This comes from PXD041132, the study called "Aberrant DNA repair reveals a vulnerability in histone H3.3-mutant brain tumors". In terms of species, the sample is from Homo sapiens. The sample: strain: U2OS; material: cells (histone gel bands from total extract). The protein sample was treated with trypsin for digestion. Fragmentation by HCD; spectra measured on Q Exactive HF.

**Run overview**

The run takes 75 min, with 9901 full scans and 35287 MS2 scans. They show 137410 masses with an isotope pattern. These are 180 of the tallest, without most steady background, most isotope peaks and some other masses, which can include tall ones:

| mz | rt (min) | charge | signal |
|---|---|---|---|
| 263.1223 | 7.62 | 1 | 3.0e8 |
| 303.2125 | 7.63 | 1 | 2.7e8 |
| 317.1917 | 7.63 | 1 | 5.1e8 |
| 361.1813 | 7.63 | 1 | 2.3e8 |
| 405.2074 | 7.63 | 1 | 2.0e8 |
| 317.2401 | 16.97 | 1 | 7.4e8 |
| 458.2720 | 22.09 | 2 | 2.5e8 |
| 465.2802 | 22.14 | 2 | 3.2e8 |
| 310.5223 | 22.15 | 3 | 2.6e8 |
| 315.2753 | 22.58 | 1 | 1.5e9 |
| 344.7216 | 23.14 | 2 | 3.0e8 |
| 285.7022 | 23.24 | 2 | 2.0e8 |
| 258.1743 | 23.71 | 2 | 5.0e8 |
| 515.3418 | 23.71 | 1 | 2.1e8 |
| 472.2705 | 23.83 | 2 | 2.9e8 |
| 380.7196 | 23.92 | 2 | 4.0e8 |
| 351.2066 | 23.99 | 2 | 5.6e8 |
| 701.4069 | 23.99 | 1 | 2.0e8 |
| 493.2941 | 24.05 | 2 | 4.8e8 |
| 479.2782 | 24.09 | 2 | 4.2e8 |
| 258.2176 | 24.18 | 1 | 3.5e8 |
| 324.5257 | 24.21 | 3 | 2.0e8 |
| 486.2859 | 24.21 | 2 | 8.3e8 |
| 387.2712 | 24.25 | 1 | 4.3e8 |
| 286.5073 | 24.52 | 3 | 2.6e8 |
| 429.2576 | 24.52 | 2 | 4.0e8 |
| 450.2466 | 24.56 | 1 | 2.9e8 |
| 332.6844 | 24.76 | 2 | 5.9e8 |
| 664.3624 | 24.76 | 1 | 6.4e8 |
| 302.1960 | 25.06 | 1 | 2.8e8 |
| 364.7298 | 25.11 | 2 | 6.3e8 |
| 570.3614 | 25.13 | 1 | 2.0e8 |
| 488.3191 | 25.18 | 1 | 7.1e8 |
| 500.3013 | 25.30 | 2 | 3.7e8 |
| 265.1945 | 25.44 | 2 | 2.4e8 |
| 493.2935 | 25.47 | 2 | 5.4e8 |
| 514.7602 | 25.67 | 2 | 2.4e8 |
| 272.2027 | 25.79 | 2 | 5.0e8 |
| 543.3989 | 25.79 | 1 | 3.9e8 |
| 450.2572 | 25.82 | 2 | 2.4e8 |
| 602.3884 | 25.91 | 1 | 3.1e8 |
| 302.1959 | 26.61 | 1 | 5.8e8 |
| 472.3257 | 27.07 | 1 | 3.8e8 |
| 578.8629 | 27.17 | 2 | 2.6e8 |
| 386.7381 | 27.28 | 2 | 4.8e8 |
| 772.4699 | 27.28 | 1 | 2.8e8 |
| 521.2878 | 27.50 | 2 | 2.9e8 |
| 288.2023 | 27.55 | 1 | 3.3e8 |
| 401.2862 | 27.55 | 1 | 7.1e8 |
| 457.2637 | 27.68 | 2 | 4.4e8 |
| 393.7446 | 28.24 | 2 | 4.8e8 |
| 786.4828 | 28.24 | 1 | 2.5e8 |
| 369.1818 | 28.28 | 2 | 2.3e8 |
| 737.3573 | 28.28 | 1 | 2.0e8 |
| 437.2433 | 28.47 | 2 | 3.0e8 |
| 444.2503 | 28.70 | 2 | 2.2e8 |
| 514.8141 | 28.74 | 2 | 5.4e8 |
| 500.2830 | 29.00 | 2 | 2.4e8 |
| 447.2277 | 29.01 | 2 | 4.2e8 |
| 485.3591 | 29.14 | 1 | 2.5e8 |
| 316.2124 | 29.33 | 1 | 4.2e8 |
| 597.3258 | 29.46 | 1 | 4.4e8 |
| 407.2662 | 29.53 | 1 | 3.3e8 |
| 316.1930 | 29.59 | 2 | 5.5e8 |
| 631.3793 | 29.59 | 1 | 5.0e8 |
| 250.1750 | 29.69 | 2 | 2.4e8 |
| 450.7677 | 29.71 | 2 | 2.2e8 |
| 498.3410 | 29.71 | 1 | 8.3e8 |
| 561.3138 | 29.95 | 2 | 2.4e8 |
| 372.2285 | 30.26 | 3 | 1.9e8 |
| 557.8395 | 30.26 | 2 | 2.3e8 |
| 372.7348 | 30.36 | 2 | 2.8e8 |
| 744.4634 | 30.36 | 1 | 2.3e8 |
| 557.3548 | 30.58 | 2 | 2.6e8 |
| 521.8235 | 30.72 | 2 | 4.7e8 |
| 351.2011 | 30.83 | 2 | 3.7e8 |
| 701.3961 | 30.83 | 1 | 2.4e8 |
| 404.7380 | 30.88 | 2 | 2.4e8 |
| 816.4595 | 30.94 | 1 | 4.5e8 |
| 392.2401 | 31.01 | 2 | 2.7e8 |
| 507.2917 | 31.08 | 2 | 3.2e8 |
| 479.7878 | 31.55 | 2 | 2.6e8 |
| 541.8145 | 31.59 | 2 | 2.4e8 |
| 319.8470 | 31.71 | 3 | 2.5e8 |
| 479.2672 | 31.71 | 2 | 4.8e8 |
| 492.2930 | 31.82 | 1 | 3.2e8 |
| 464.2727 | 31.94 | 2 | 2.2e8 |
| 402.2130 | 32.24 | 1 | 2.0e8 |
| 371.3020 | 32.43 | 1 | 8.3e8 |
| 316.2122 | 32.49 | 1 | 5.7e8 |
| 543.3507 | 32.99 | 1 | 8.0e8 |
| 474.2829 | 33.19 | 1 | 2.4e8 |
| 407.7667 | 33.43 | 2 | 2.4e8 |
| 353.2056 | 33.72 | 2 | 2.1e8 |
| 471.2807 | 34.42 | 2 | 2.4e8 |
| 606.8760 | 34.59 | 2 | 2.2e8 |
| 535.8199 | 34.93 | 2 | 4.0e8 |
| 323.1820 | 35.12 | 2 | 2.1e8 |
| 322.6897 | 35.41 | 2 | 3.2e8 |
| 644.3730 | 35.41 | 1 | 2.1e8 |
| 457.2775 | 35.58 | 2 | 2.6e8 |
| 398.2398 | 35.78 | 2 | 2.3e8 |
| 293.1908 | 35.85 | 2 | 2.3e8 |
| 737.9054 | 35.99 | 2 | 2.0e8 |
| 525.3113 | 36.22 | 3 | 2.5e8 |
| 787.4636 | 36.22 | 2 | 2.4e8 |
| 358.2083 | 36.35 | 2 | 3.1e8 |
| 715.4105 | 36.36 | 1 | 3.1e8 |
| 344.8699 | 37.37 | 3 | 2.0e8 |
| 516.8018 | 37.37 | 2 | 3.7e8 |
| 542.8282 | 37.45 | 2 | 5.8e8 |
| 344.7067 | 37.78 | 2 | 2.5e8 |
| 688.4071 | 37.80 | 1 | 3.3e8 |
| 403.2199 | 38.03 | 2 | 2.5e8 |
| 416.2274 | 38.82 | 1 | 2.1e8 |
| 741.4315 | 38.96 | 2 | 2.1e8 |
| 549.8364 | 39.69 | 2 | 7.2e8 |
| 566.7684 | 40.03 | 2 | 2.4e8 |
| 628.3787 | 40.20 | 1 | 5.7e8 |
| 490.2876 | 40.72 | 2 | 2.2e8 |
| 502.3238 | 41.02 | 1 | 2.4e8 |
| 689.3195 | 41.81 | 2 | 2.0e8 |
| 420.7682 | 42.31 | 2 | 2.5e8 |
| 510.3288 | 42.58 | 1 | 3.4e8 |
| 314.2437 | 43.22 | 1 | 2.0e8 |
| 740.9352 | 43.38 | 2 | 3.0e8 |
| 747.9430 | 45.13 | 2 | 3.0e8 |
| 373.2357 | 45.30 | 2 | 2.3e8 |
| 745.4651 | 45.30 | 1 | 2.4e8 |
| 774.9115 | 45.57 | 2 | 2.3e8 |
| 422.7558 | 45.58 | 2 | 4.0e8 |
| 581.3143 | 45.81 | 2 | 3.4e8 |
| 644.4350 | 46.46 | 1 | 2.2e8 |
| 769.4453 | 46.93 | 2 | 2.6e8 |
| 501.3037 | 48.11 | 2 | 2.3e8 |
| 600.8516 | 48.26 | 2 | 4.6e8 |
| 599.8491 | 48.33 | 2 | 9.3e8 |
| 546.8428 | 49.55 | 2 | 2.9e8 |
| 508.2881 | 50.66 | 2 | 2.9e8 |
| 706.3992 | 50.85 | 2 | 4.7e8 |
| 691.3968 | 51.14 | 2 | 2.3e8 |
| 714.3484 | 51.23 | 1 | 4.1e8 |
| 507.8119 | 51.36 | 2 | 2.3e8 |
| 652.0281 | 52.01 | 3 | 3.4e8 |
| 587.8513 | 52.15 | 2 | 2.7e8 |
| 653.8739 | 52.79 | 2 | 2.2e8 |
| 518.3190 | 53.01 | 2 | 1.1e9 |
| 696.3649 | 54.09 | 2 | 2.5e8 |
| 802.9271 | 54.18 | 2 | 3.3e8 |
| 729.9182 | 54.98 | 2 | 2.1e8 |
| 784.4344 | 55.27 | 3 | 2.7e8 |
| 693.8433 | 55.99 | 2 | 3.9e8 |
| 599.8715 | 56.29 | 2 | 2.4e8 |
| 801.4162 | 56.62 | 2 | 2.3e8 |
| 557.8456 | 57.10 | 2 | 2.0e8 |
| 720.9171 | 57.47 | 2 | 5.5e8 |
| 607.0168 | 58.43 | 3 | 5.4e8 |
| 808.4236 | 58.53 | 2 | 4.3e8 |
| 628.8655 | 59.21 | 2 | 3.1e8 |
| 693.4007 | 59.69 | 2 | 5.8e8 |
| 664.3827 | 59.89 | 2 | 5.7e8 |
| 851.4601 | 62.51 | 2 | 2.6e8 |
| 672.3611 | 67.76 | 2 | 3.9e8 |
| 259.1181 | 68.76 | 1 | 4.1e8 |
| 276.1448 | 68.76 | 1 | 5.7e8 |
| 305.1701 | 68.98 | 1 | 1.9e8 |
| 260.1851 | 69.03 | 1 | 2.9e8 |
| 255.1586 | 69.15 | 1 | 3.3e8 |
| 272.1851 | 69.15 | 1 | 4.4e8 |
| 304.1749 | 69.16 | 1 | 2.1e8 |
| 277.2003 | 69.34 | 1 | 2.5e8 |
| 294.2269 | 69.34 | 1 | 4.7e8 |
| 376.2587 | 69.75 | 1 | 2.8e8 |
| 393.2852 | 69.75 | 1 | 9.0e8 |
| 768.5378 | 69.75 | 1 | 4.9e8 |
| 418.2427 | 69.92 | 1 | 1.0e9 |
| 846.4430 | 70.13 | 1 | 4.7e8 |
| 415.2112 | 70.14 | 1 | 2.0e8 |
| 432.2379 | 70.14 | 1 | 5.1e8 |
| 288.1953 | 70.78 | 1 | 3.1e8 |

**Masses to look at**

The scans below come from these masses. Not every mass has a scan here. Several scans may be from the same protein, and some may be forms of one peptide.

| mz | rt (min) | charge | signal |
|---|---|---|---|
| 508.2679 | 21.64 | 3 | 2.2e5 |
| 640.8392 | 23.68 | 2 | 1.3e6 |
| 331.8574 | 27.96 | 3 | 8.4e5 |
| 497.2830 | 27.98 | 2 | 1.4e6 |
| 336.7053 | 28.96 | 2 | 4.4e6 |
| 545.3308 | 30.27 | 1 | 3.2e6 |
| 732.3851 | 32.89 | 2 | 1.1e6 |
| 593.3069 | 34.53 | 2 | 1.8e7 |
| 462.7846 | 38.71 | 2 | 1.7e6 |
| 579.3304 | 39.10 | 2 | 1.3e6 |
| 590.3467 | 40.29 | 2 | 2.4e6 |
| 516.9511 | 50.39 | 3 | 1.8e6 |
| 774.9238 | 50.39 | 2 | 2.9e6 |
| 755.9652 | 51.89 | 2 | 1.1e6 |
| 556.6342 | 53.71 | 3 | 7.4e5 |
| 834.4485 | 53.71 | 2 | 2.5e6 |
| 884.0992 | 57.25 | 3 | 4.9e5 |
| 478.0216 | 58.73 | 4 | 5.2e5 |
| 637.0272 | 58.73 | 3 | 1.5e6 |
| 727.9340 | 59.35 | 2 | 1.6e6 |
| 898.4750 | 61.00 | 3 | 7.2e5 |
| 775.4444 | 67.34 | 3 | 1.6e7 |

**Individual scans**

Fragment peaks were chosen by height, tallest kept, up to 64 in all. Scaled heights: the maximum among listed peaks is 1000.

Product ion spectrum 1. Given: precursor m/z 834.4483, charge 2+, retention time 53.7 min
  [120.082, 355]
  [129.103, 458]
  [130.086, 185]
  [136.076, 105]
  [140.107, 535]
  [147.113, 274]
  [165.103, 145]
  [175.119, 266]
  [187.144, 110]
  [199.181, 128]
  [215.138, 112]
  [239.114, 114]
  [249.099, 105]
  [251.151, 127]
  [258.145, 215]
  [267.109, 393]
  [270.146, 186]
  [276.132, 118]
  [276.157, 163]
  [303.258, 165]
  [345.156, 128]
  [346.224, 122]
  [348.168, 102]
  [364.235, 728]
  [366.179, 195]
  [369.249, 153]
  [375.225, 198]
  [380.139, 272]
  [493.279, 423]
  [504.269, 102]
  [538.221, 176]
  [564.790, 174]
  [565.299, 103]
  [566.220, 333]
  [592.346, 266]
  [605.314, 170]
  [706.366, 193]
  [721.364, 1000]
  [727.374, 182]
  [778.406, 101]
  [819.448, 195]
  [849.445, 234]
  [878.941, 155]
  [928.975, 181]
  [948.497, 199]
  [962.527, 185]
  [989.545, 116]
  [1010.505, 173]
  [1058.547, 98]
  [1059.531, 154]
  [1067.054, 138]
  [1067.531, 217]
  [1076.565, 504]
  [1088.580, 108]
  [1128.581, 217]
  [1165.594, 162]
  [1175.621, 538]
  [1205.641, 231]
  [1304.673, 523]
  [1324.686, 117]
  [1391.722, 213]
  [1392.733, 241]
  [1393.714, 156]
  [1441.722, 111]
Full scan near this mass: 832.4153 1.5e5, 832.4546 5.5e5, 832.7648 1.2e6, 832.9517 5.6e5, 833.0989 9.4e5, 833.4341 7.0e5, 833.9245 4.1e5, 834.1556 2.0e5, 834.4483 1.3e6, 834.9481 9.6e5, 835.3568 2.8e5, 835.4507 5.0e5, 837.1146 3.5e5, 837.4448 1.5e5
Ion assignments: 721.364: y12²⁺; 364.235: b3; 1175.621: y10; 1304.673: y11; 129.103: y1-H2O; 493.279: b4; 267.109: HE internal; 147.113: y1; 592.346: b5; 1392.733: b12; 849.445: b7; 258.145: y2-H2O; 948.497: y8; 375.225: y3; 366.179: HEV internal; 819.448: y7; 706.366: y6; 130.086: y1-NH3; 962.527: b8; 605.314: y5; 276.157: y2; 1059.531: y9-NH3; 199.181: a2; 251.151: LH internal; 346.224: b3-H2O; 239.114: HE-CO internal; 215.138: LT internal; 1441.722: y12; 187.144: LT-CO internal; 249.099: HE-H2O internal; 348.168: HEV-H2O internal; 504.269: y4; 1058.547: y9-H2O
Putative IDs:
- LLHEVQELTTEVEK (very strong)
Protein: Dynactin subunit 2 (DCTN2, Q13561)

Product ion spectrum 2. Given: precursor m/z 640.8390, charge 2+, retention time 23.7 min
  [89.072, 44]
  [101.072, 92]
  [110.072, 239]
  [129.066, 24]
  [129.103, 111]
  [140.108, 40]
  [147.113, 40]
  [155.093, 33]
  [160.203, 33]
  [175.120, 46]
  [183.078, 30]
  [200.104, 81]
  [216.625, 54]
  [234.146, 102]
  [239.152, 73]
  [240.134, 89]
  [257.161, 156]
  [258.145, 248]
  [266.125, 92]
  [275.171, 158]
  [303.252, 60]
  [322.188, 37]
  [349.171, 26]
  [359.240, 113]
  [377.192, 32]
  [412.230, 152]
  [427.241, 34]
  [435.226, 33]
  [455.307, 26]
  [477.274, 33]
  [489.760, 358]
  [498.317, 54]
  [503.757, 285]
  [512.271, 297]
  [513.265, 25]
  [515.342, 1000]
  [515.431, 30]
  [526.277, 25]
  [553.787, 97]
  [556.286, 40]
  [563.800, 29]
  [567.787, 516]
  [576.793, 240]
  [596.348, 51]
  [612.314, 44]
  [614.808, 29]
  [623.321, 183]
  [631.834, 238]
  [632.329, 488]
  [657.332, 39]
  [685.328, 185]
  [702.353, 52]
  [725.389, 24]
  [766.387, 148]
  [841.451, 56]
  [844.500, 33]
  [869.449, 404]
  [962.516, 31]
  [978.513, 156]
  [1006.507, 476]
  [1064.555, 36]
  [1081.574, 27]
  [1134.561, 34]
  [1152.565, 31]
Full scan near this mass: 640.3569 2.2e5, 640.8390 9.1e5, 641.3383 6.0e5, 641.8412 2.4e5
Ion assignments: 567.787: b9²⁺; 632.329: precursor-NH3²⁺; 1006.507: b8; 869.449: b7; 503.757: b8²⁺; 258.145: y2-NH3; 110.072: imm H; 631.834: precursor-H2O²⁺; 685.328: b6; 275.171: y2; 978.513: a8; 257.161: y2-H2O; 412.230: y3; 129.103: y1-H2O; 101.072: imm Q; 266.125: HQ internal; 200.104: b2; 841.451: a7; 596.348: y4; 147.113: y1; 556.286: b5; 657.332: a6; 322.188: K[Propionyl]H internal; 1064.555: y8-NH3; 427.241: b4; 1134.561: b9; 435.226: b7²⁺; 183.078: b2-NH3; 1081.574: y8; 725.389: y5
Putative IDs:
- AQAREEK[Propionyl]HQK (strong)
Protein: Ezrin (EZR, P15311) (or a close relative)

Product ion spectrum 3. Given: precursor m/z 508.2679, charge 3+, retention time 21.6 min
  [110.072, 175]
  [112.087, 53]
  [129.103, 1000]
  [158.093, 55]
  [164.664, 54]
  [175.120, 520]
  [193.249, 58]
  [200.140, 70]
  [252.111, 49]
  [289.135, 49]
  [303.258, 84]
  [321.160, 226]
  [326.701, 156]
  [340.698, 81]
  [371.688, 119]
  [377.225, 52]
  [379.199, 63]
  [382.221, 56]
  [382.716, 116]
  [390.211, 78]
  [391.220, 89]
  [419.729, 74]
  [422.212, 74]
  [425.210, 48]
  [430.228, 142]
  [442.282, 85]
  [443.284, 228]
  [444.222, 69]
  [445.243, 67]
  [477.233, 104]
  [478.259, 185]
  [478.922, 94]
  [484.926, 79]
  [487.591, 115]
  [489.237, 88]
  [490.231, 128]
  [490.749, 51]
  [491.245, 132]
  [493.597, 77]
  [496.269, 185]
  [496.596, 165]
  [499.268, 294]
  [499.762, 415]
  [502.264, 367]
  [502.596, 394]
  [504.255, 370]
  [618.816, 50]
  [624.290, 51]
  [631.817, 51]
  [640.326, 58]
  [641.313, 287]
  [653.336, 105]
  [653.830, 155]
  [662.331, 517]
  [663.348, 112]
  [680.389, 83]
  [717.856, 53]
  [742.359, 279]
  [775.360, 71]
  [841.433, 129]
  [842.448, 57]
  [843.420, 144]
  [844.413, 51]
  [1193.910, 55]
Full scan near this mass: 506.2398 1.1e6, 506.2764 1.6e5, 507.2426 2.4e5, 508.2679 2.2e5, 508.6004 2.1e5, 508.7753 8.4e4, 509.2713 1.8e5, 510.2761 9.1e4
Ion assignments: 175.120: y1; 662.331: y11²⁺; 502.596: precursor-NH3³⁺; 504.255: y4; 502.264: precursor-H2O³⁺; 641.313: y5; 742.359: y6; 321.160: y5²⁺; 110.072: imm H; 843.420: y7; 371.688: y6²⁺; 391.220: b7²⁺; 680.389: b6; 340.698: b6²⁺; 390.211: y3; 422.212: y7²⁺; 200.140: b2; 382.221: b7-H2O²⁺; 158.093: y1-NH3; 112.087: imm R-NH3; 624.290: y5-NH3; 618.816: y10²⁺; 252.111: NH internal
Putative IDs:
- AKSK[Methyl]NHTTHNQSR (strong)
Protein: Large ribosomal subunit protein eL29 (RPL29, P47914)

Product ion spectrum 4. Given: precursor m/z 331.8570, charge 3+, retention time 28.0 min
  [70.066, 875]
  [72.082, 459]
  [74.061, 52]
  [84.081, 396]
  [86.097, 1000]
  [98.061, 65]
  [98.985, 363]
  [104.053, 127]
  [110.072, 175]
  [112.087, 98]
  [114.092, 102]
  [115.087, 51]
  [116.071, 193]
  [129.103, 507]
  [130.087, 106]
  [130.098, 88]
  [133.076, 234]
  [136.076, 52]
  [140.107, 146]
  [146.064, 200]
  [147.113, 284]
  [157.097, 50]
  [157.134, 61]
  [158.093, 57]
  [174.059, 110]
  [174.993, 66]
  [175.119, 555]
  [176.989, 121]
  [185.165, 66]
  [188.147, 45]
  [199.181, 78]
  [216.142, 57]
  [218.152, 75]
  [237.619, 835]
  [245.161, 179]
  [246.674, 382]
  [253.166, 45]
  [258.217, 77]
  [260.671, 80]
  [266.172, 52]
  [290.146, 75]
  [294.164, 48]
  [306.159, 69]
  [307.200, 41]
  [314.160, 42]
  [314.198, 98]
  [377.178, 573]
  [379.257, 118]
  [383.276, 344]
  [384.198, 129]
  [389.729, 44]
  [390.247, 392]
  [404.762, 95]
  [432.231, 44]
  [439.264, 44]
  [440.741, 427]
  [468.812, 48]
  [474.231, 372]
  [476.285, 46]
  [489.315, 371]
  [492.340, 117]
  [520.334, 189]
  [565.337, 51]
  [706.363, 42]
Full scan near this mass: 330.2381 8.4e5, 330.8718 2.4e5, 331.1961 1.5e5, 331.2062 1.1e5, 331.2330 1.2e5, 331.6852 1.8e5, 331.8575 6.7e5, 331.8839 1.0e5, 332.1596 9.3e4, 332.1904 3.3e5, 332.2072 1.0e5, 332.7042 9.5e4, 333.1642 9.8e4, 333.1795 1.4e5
Ion assignments: 86.097: imm L/I; 70.066: imm P; 237.619: y4²⁺; 377.178: y3; 175.119: y1; 440.741: y7²⁺; 474.231: y4; 383.276: b3; 520.334: b4; 110.072: imm H; 384.198: y6²⁺; 492.340: a4; 112.087: imm R-NH3; 260.671: b4²⁺; 199.181: a2; 290.146: y2; 158.093: y1-NH3; 294.164: y7³⁺; 432.231: y7-NH3²⁺
Putative IDs:
- LLRHPSDR (very strong)
Protein: NudC domain-containing protein 3 (NUDCD3, Q8IVD9)

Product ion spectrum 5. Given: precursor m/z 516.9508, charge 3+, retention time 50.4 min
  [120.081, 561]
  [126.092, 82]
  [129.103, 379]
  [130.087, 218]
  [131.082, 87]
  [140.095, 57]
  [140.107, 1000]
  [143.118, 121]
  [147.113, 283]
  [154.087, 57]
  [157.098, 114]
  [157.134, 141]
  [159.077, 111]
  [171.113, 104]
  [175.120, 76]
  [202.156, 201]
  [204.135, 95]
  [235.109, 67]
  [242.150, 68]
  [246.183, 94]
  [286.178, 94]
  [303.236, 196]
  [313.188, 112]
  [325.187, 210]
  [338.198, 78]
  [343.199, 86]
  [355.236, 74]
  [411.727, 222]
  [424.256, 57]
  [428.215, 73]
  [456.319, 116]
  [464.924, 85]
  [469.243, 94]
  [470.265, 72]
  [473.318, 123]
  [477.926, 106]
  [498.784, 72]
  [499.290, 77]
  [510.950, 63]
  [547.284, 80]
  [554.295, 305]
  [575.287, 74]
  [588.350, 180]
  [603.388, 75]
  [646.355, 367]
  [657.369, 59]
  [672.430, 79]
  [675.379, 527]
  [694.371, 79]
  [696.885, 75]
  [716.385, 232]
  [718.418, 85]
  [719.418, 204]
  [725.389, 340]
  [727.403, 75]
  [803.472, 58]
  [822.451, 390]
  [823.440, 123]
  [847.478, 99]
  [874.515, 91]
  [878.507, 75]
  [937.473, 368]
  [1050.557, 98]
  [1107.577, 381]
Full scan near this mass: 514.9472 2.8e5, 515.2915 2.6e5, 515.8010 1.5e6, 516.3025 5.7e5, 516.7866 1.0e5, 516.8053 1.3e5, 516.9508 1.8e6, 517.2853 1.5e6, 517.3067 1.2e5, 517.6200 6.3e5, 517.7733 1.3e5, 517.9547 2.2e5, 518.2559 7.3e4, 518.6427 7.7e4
Ion assignments: 120.081: imm F; 675.379: y6; 822.451: y7; 1107.577: y10; 129.103: a2; 937.473: y8; 646.355: y11²⁺; 725.389: y13²⁺; 554.295: y10²⁺; 147.113: y1; 716.385: y13-H2O²⁺; 411.727: y7²⁺; 130.087: y1-NH3; 325.187: GTK[Propionyl]-H2O internal; 588.350: y5; 473.318: y4; 143.118: GL-CO internal; 157.098: b2; 159.077: GT internal; 171.113: GL internal; 1050.557: y9; 204.135: y2; 469.243: y8²⁺; 286.178: TK[Propionyl] internal; 131.082: GT-CO internal; 343.199: GTK[Propionyl] internal; 464.924: y12³⁺; 338.198: y6²⁺; 499.290: b5; 727.403: b7; 696.885: y12²⁺; 355.236: K[Propionyl]GL internal; 470.265: K[Propionyl]GLD internal; 242.150: K[Propionyl]G internal; 235.109: FS internal; 510.950: precursor-H2O³⁺; 657.369: y6-H2O; 424.256: b4-H2O
Putative IDs:
- VGTK[Propionyl]GLDFSDRIGK (strong)
Protein: Dynactin subunit 2 (DCTN2, Q13561)

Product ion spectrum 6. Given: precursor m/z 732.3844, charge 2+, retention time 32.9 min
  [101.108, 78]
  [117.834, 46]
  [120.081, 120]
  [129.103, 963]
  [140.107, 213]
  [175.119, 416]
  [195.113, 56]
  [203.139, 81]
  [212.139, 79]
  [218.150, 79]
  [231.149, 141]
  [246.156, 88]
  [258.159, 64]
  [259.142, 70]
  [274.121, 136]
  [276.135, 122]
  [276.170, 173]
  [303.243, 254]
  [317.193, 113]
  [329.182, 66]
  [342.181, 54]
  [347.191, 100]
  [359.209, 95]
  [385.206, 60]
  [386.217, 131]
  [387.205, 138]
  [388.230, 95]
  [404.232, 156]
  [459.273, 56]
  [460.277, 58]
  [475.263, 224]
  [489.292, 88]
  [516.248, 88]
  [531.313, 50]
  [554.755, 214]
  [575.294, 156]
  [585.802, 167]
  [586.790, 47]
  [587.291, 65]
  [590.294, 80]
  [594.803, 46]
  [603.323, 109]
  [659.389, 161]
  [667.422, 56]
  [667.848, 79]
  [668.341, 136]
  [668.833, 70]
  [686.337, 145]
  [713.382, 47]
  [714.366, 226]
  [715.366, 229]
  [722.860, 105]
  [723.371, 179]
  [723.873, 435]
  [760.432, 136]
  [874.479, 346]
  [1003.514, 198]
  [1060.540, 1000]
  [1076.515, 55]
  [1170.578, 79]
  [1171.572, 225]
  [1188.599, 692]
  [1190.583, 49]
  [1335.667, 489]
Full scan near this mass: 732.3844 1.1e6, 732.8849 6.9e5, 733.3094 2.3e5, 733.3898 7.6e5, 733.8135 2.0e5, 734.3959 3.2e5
Ion assignments: 1060.540: y10; 1188.599: y11; 1335.667: y12; 723.873: precursor-NH3²⁺; 175.119: y1; 874.479: y8; 1171.572: y11-NH3; 475.263: y5; 1003.514: y9; 276.170: b2; 585.802: y11-H2O²⁺; 659.389: y6; 404.232: b3; 387.205: b3-NH3; 760.432: y7; 668.341: y12²⁺; 386.217: b3-H2O; 276.135: FQ internal; 120.081: imm F; 317.193: y3; 388.230: y4; 246.156: y2; 590.294: b5; 1170.578: y11-H2O; 101.108: a1; 259.142: b2-NH3; 258.159: b2-H2O; 594.803: y11²⁺
Putative IDs:
- KFQGENTK[Propionyl]SAAAR (strong)
Protein: Coiled-coil domain-containing protein 124 (CCDC124, Q96CT7)

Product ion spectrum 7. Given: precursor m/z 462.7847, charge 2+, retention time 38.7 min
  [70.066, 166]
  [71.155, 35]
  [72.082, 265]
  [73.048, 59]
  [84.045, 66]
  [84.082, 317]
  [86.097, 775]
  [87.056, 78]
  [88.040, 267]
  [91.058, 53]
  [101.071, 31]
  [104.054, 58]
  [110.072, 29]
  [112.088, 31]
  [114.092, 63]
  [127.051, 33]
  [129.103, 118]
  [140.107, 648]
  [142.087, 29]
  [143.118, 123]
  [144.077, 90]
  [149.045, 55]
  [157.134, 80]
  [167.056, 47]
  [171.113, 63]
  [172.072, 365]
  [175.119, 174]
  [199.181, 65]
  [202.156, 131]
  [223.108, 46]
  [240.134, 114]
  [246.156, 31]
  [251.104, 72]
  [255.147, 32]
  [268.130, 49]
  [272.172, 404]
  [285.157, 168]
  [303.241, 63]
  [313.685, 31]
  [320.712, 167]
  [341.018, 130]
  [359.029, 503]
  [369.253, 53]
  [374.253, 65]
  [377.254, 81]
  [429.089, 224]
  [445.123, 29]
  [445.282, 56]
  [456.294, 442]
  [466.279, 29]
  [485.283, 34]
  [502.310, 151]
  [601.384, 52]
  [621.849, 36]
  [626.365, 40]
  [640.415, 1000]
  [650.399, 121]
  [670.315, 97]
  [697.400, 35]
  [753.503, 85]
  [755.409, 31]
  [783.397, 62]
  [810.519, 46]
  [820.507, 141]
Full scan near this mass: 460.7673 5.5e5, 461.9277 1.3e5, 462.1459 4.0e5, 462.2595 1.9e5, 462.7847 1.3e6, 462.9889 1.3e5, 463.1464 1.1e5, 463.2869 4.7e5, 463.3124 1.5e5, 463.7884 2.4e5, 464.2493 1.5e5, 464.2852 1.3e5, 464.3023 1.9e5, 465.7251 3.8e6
Ion assignments: 640.415: y4; 86.097: imm L/I; 456.294: y3; 272.172: y2; 172.072: b2; 175.119: y1; 285.157: b3; 320.712: y4²⁺; 70.066: imm P; 143.118: GI-CO internal; 144.077: a2; 753.503: y5; 377.254: y5²⁺; 87.056: a1; 171.113: GI internal; 369.253: K[Propionyl]K[Propionyl] internal; 268.130: b3-NH3; 810.519: y6; 255.147: y2-NH3; 112.088: imm R-NH3
Putative IDs:
- NGIK[Propionyl]K[Propionyl]PR (strong)
Protein: Large ribosomal subunit protein eL29 (RPL29, P47914)

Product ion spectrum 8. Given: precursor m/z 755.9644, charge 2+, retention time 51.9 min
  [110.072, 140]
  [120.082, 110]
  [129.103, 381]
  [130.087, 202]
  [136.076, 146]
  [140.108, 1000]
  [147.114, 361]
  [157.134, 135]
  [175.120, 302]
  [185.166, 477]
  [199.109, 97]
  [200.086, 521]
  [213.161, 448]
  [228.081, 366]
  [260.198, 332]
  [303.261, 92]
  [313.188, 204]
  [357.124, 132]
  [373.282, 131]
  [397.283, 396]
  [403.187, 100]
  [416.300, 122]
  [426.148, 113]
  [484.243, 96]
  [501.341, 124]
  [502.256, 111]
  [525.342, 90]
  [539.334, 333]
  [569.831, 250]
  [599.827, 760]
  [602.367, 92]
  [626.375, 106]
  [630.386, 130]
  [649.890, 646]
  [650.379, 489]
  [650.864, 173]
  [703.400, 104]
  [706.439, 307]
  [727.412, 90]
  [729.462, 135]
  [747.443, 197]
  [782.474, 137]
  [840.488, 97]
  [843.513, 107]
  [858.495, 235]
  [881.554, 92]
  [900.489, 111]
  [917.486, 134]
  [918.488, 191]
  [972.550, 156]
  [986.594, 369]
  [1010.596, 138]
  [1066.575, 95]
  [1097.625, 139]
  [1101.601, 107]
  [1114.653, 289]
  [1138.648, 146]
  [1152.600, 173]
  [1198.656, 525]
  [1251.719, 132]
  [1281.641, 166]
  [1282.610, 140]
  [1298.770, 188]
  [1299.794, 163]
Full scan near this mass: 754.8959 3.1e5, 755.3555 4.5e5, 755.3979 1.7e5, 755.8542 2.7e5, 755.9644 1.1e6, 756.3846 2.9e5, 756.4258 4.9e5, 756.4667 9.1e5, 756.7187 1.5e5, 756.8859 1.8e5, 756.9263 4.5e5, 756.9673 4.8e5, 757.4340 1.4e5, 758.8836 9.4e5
Ion assignments: 649.890: y10²⁺; 185.166: a2; 213.161: b2; 397.283: b3; 129.103: y1-H2O; 986.594: y8; 147.114: y1; 260.198: y2; 706.439: y11²⁺; 1114.653: y9; 569.831: b9²⁺; 858.495: y7; 313.188: K[Propionyl]Q internal; 130.087: y1-NH3; 747.443: precursor-NH3²⁺; 1298.770: y10; 1138.648: b9; 1097.625: y9-NH3; 1010.596: b8; 782.474: b6; 729.462: y6; 1251.719: b10; 373.282: y3; 630.386: y5; 501.341: y4; 626.375: b10²⁺; 840.488: y7-H2O; 881.554: b7; 525.342: b4
Putative IDs:
- VLK[Propionyl]QKEVEQLIK (strong)
Protein: Proteasome subunit alpha type-4 (PSMA4, P25789)

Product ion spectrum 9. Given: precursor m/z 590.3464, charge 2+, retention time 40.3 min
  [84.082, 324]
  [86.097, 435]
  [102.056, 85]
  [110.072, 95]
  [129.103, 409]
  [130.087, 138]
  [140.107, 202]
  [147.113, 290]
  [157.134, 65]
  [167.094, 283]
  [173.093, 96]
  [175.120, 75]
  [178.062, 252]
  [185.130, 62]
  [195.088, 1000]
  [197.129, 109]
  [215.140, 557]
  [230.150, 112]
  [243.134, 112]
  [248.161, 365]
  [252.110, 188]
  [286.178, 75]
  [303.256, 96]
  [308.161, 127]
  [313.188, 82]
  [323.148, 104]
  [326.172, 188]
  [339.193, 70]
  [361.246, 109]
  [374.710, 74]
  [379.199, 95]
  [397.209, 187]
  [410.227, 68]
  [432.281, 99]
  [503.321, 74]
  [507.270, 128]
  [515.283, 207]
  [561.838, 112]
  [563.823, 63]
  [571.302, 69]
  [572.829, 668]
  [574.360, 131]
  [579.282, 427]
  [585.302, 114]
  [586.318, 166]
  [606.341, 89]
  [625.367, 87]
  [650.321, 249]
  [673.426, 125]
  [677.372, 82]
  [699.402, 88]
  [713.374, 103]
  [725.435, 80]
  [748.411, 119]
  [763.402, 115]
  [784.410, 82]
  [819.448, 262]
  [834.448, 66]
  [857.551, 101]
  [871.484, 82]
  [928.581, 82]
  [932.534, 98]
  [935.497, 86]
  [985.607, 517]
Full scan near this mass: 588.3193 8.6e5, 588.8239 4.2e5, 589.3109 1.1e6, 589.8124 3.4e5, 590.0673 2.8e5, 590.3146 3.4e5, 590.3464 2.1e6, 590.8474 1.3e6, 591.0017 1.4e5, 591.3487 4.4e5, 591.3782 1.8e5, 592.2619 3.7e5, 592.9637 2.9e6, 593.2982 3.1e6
Ion assignments: 195.088: b2; 215.140: LT internal; 985.607: y10; 86.097: imm L/I; 129.103: y1-H2O; 248.161: y2; 84.082: imm K-NH3; 147.113: y1; 167.094: a2; 819.448: b9; 252.110: b3; 130.087: y1-NH3; 574.360: y6; 507.270: b5; 673.426: y7; 748.411: b8; 230.150: y2-H2O; 561.838: y11²⁺; 197.129: LT-H2O internal; 361.246: y3; 323.148: b4; 857.551: y8; 432.281: y4; 932.534: b10; 110.072: imm H; 606.341: b6; 313.188: GAK[Propionyl] internal; 928.581: y9; 677.372: b7; 286.178: ALT internal; 374.710: b8²⁺; 503.321: y5; 339.193: b7²⁺; 410.227: b9²⁺; 157.134: AL-CO internal; 185.130: AL internal
Putative IDs:
- GHGAK[Propionyl]VAAALTK (strong)
Protein: Hemoglobin subunit alpha (HBA, P01966, Bos taurus) (or a close relative), a common contaminant

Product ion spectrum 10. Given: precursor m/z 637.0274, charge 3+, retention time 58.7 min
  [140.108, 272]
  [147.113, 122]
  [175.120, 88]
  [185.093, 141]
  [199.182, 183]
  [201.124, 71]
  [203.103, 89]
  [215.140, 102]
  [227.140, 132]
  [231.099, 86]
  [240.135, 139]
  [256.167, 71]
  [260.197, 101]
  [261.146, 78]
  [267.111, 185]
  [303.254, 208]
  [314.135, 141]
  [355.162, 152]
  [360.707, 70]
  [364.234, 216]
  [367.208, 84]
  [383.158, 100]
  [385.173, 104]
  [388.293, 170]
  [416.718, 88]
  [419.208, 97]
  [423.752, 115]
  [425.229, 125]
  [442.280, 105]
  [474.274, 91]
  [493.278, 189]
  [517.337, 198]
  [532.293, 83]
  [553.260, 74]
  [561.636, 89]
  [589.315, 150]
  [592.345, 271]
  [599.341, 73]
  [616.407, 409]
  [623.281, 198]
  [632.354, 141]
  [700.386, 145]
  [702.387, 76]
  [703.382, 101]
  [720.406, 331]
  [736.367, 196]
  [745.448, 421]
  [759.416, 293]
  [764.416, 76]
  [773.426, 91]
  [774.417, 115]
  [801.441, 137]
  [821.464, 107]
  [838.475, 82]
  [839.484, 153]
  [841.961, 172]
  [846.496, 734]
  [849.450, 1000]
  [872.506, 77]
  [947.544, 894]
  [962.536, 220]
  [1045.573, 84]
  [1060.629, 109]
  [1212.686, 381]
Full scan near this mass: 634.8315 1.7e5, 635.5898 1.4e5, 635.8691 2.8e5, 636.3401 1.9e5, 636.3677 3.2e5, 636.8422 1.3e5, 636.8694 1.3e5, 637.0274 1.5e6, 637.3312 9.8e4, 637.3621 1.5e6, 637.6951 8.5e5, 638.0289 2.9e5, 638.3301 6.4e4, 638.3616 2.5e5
Relative to scan 1, the neutral mass is about 241.18 Da heavier. Recurring here: scan 1's b3, b4, b5, b7, b8 and y1. Moved by the same mass: scan 1's y2 to 517.337 (y4 here), y3 to 616.407 (y5 here), y4 to 745.448 (y6 here), y5 to 846.496 (y7 here), y6 to 947.544 (y8 here).
Ion assignments: 849.450: b7; 947.544: y8; 846.496: y7; 745.448: y6; 616.407: y5; 720.406: b6; 592.345: b5; 962.536: b8; 364.234: b3; 517.337: y4; 493.278: b4; 267.111: HE internal; 199.182: a2; 841.961: y14²⁺; 388.293: y3; 700.386: y12-NH3²⁺; 185.093: TT-H2O internal; 425.229: b7²⁺; 147.113: y1; 423.752: y7²⁺; 1060.629: y9; 215.140: LT internal; 703.382: b6-NH3; 260.197: y2; 773.426: y13²⁺; 474.274: y8²⁺; 203.103: TT internal; 561.636: y14³⁺; 416.718: b7-NH3²⁺; 231.099: TE internal; 1045.573: b9-H2O; 532.293: b9²⁺; 764.416: y13-H2O²⁺; 360.707: b6²⁺
Putative IDs:
- LLHEVQELTTEVEKIK (very strong)
Protein: Dynactin subunit 2 (DCTN2, Q13561)

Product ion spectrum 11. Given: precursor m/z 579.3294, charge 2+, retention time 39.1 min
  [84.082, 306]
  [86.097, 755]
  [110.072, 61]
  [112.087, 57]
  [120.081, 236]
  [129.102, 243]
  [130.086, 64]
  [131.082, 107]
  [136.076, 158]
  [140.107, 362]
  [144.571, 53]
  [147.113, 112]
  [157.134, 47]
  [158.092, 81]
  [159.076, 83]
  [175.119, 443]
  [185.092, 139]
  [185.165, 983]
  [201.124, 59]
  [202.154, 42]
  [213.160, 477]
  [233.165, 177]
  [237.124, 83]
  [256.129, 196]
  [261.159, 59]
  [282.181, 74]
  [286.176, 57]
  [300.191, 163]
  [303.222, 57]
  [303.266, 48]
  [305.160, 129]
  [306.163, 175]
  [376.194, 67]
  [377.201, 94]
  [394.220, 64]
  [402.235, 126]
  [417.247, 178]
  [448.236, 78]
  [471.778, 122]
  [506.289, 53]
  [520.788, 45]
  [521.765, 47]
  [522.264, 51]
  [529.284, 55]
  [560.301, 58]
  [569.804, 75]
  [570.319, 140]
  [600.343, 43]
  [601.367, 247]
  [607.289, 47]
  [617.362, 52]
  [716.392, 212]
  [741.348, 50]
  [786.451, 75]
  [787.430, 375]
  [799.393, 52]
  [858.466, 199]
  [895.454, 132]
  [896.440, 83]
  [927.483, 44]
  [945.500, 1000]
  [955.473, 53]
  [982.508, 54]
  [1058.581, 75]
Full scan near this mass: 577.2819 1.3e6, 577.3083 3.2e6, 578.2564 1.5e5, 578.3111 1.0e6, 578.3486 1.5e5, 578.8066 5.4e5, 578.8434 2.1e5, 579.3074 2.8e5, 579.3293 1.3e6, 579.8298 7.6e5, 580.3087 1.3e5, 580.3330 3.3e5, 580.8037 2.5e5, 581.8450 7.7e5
Ion assignments: 945.500: y9; 185.165: a2; 86.097: imm L/I; 213.160: b2; 787.430: y7; 84.082: imm K-NH3; 601.367: y5; 129.102: y1-H2O; 716.392: y6; 858.466: y8; 417.247: y4; 300.191: b3; 570.319: precursor-H2O²⁺; 895.454: b9-NH3; 147.113: y1; 131.082: SA-CO internal; 159.076: SA internal; 448.236: b9-NH3²⁺; 1058.581: y10; 282.181: b3-H2O; 130.086: y1-NH3; 394.220: y7²⁺; 201.124: LS internal; 520.788: y10-H2O²⁺; 927.483: y9-H2O
Putative IDs:
- VLSAADK[Propionyl]GNVK (strong)
Protein: Hemoglobin subunit alpha (HBA, P01966, Bos taurus) (or a close relative), a common contaminant

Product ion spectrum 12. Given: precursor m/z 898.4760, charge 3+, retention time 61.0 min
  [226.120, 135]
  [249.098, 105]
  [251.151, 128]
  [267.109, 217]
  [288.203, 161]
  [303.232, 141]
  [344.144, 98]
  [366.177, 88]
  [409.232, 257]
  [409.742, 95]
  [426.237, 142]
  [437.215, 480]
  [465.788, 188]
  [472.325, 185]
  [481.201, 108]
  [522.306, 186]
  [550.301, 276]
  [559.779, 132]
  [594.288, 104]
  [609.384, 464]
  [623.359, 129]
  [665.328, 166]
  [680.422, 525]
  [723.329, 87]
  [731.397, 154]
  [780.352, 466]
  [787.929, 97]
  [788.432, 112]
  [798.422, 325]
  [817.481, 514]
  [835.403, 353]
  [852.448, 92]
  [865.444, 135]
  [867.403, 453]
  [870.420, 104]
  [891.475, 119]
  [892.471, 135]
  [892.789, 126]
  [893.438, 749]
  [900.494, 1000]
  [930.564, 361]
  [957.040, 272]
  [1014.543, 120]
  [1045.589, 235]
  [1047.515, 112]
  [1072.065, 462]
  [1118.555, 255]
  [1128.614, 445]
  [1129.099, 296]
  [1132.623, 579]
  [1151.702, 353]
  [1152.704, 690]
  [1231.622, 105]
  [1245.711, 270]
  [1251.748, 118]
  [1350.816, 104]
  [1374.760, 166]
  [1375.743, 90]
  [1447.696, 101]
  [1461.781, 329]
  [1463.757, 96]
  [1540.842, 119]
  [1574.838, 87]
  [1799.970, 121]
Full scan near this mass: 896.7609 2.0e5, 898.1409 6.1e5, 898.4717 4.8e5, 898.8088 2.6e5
Ion assignments: 900.494: y16²⁺; 893.438: b8; 1132.623: y9; 680.422: y5; 817.481: y6; 437.215: b4; 780.352: b7; 609.384: y4; 1072.065: y19²⁺; 1128.614: y20²⁺; 930.564: y7; 1461.781: y12; 798.422: y21³⁺; 550.301: b5; 957.040: y17²⁺; 1245.711: y10; 1118.555: b11; 1045.589: y8; 267.109: EH internal; 465.788: y7²⁺; 522.306: a5; 472.325: y3; 1374.760: y11; 665.328: b6; 288.203: y2; 731.397: y12²⁺; 426.237: PGALS internal; 865.444: a8; 892.471: precursor-NH3³⁺; 226.120: PGA internal; 559.779: b11²⁺; 623.359: y10²⁺; 251.151: HL internal; 1799.970: y16; 1014.543: y18²⁺; 788.432: y13²⁺+i; 1047.515: b10; 1231.622: b12; 249.098: EH-H2O internal; 1447.696: b14; 344.144: LDD internal; 787.929: y13²⁺; 366.177: VEH internal
Putative IDs:
- AVEHLDDLPGALSELSDLHAHK[Propionyl]LR with an M+1 precursor (strong)
Protein: Hemoglobin subunit alpha (HBA, P01966, Bos taurus) (or a close relative), a common contaminant

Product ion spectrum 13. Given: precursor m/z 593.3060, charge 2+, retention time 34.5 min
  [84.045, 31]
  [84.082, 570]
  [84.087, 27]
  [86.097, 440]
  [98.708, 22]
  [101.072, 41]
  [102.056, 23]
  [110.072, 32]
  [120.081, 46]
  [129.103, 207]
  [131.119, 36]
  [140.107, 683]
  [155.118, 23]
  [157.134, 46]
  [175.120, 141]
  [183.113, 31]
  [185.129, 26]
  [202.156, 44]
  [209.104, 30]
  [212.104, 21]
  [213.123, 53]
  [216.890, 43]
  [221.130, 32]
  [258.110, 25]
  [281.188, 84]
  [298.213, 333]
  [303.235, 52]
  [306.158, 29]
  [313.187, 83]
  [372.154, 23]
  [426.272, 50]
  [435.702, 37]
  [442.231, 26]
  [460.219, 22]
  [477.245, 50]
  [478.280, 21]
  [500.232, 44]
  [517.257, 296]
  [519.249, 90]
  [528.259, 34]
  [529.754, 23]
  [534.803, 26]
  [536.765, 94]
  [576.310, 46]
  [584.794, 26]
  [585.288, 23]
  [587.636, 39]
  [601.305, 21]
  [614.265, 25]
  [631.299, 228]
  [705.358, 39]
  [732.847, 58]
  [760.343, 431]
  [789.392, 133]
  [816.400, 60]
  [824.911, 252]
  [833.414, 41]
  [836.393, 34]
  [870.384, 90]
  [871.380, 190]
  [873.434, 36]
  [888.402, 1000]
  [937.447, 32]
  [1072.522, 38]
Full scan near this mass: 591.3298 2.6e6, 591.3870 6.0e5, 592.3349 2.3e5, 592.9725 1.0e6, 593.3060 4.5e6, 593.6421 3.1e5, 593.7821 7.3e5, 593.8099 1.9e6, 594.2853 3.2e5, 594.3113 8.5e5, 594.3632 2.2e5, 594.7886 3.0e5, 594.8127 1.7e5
Ion assignments: 888.402: y7; 86.097: imm L/I; 760.343: y6; 298.213: b2; 517.257: y4; 631.299: y5; 871.380: y7-NH3; 175.120: y1; 536.765: y8²⁺; 870.384: y7-H2O; 281.188: b2-NH3; 313.187: K[Propionyl]Q internal; 426.272: b3; 500.232: y4-NH3; 101.072: imm Q; 1072.522: y8; 435.702: y7-H2O²⁺; 84.045: imm E-H2O; 306.158: y2; 584.794: precursor-NH3²⁺; 442.231: K[Propionyl]QE internal; 258.110: QE internal; 102.056: imm E; 372.154: QEN internal; 212.104: NP internal
Putative IDs:
- LK[Propionyl]QENPNMR (strong)
Protein: Coiled-coil domain-containing protein 124 (CCDC124, Q96CT7)

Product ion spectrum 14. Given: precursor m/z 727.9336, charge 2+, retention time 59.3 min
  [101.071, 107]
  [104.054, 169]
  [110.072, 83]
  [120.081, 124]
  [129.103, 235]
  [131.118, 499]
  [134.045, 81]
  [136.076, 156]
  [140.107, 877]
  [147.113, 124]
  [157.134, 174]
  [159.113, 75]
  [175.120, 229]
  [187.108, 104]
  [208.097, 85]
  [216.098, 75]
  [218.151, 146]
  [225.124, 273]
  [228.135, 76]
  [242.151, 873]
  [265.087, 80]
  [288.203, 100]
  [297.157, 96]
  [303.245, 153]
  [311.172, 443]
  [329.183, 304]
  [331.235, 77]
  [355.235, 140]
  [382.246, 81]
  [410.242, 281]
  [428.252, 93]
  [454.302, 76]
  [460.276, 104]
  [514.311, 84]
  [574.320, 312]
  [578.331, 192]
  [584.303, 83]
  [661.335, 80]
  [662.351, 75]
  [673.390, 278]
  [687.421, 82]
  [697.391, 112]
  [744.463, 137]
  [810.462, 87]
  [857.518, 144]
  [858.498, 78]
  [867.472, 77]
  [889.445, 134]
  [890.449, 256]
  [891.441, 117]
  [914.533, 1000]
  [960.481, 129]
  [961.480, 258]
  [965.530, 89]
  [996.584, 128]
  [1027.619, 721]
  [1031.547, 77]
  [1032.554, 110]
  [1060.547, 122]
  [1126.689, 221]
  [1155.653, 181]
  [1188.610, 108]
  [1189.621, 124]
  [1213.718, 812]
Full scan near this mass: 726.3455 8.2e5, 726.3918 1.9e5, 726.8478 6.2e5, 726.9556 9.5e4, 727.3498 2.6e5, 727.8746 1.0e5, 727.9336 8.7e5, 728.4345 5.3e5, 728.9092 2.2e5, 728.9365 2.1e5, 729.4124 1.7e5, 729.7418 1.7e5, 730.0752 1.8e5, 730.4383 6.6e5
Ion assignments: 914.533: y8; 242.151: b2; 1213.718: y11; 1027.619: y9; 311.172: b3-H2O; 574.320: y5; 329.183: b3; 410.242: b4-H2O; 673.390: y6; 225.124: b2-NH3; 129.103: y1-H2O; 1126.689: y10; 218.151: y2; 857.518: y7; 355.235: LGK[Propionyl] internal; 147.113: y1; 101.071: imm Q; 187.108: SV internal; 460.276: y4; 428.252: b4; 514.311: y9²⁺; 331.235: y3; 454.302: VLGK[Propionyl] internal; 159.113: SV-CO internal; 216.098: QS internal
Putative IDs:
- LQSVLGK[Propionyl]VNEIAK (strong)
Protein: Dynactin subunit 2 (DCTN2, Q13561)

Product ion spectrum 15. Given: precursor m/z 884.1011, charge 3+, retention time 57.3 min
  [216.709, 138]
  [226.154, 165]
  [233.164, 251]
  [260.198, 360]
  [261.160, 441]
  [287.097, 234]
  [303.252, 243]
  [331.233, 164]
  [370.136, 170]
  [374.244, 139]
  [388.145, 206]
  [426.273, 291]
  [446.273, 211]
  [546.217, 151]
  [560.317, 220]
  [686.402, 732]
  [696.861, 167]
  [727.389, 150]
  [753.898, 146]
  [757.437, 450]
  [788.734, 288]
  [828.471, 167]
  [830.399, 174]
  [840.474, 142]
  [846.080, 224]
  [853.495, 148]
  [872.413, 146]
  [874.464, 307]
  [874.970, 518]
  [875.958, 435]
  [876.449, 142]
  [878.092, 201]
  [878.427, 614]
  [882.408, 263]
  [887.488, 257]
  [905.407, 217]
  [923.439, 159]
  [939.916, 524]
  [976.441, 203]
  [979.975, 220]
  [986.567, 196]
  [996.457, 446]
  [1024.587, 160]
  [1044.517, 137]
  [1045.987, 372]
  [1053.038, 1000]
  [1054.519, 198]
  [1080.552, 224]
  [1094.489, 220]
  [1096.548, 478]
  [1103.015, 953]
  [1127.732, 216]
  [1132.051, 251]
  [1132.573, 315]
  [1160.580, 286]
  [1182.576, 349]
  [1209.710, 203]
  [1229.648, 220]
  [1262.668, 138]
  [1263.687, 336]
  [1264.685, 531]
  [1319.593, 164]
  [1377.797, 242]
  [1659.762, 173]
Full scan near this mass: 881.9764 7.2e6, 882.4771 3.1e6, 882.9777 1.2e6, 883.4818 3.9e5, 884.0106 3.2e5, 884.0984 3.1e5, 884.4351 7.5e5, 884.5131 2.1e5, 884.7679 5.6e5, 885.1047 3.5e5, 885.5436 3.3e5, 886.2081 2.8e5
Ion assignments: 1053.038: y18²⁺; 1103.015: b21²⁺; 878.427: precursor-NH3³⁺; 939.916: b18²⁺; 1096.548: y19²⁺; 996.457: b19²⁺; 875.958: y15²⁺; 1045.987: b20²⁺; 260.198: y2; 1182.576: y21²⁺; 788.734: y21³⁺; 882.408: b17²⁺; 887.488: y7; 1132.051: y20²⁺; 287.097: b3; 846.080: y23³⁺; 1094.489: b21-NH3²⁺; 560.317: y4; 446.273: y3; 388.145: b4; 878.092: precursor-H2O³⁺; 370.136: b4-H2O; 226.154: PK internal; 546.217: b6; 1044.517: y18-NH3²⁺
Putative IDs:
- NGDTASPKEYTAGREADDIVNWLK (strong)
Protein: Protein disulfide-isomerase (P4HB, P07237)

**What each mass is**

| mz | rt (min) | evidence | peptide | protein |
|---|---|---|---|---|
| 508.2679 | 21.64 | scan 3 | AKSK[Methyl]NHTTHNQSR | RPL29 |
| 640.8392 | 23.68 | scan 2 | AQAREEK[Propionyl]HQK | EZR (or a close relative) |
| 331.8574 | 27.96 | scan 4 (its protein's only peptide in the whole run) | LLRHPSDR | NUDCD3 (rests on one peptide) |
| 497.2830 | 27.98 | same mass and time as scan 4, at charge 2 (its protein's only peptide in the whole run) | LLRHPSDR | NUDCD3 (rests on one peptide) |
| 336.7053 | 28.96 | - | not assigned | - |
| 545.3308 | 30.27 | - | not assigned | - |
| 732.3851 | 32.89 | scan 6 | KFQGENTK[Propionyl]SAAAR | CCDC124 |
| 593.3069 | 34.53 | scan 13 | LK[Propionyl]QENPNMR | CCDC124 |
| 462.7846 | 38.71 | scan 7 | NGIK[Propionyl]K[Propionyl]PR | RPL29 |
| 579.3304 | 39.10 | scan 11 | VLSAADK[Propionyl]GNVK | HBA of Bos taurus (or a close relative), a contaminant |
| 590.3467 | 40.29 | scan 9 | GHGAK[Propionyl]VAAALTK | HBA of Bos taurus (or a close relative), a contaminant |
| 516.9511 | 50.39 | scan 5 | VGTK[Propionyl]GLDFSDRIGK | DCTN2 |
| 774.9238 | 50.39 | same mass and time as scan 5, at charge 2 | VGTK[Propionyl]GLDFSDRIGK | DCTN2 |
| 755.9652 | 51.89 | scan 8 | VLK[Propionyl]QKEVEQLIK | PSMA4 |
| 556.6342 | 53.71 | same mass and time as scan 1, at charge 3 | LLHEVQELTTEVEK | DCTN2 |
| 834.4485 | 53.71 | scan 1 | LLHEVQELTTEVEK | DCTN2 |
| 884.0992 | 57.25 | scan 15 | NGDTASPKEYTAGREADDIVNWLK | P4HB |
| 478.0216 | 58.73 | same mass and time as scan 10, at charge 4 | LLHEVQELTTEVEKIK | DCTN2 |
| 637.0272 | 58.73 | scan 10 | LLHEVQELTTEVEKIK | DCTN2 |
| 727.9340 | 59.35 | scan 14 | LQSVLGK[Propionyl]VNEIAK | DCTN2 |
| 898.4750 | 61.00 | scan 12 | AVEHLDDLPGALSELSDLHAHK[Propionyl]LR with an M+1 precursor | HBA of Bos taurus (or a close relative), a contaminant |
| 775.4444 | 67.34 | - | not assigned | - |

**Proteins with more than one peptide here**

- Scans 1, 5, 10 and 14: 4 peptides of Dynactin subunit 2 (DCTN2, Q13561). These scans cover residues 62-75, 106-121 and 283-295 of its 401 residues.
- Scans 3 and 7: 2 peptides of Large ribosomal subunit protein eL29 (RPL29, P47914). These scans cover residues 2-14 and 19-25 of its 159 residues.
- Scans 6 and 13: 2 peptides of Coiled-coil domain-containing protein 124 (CCDC124, Q96CT7). These scans cover residues 4-16 and 184-192 of its 223 residues.
- Scans 9, 11 and 12: 3 peptides of Hemoglobin subunit alpha (HBA, P01966, Bos taurus), a common contaminant. These scans cover residues 2-12 and 58-93 of its 142 residues.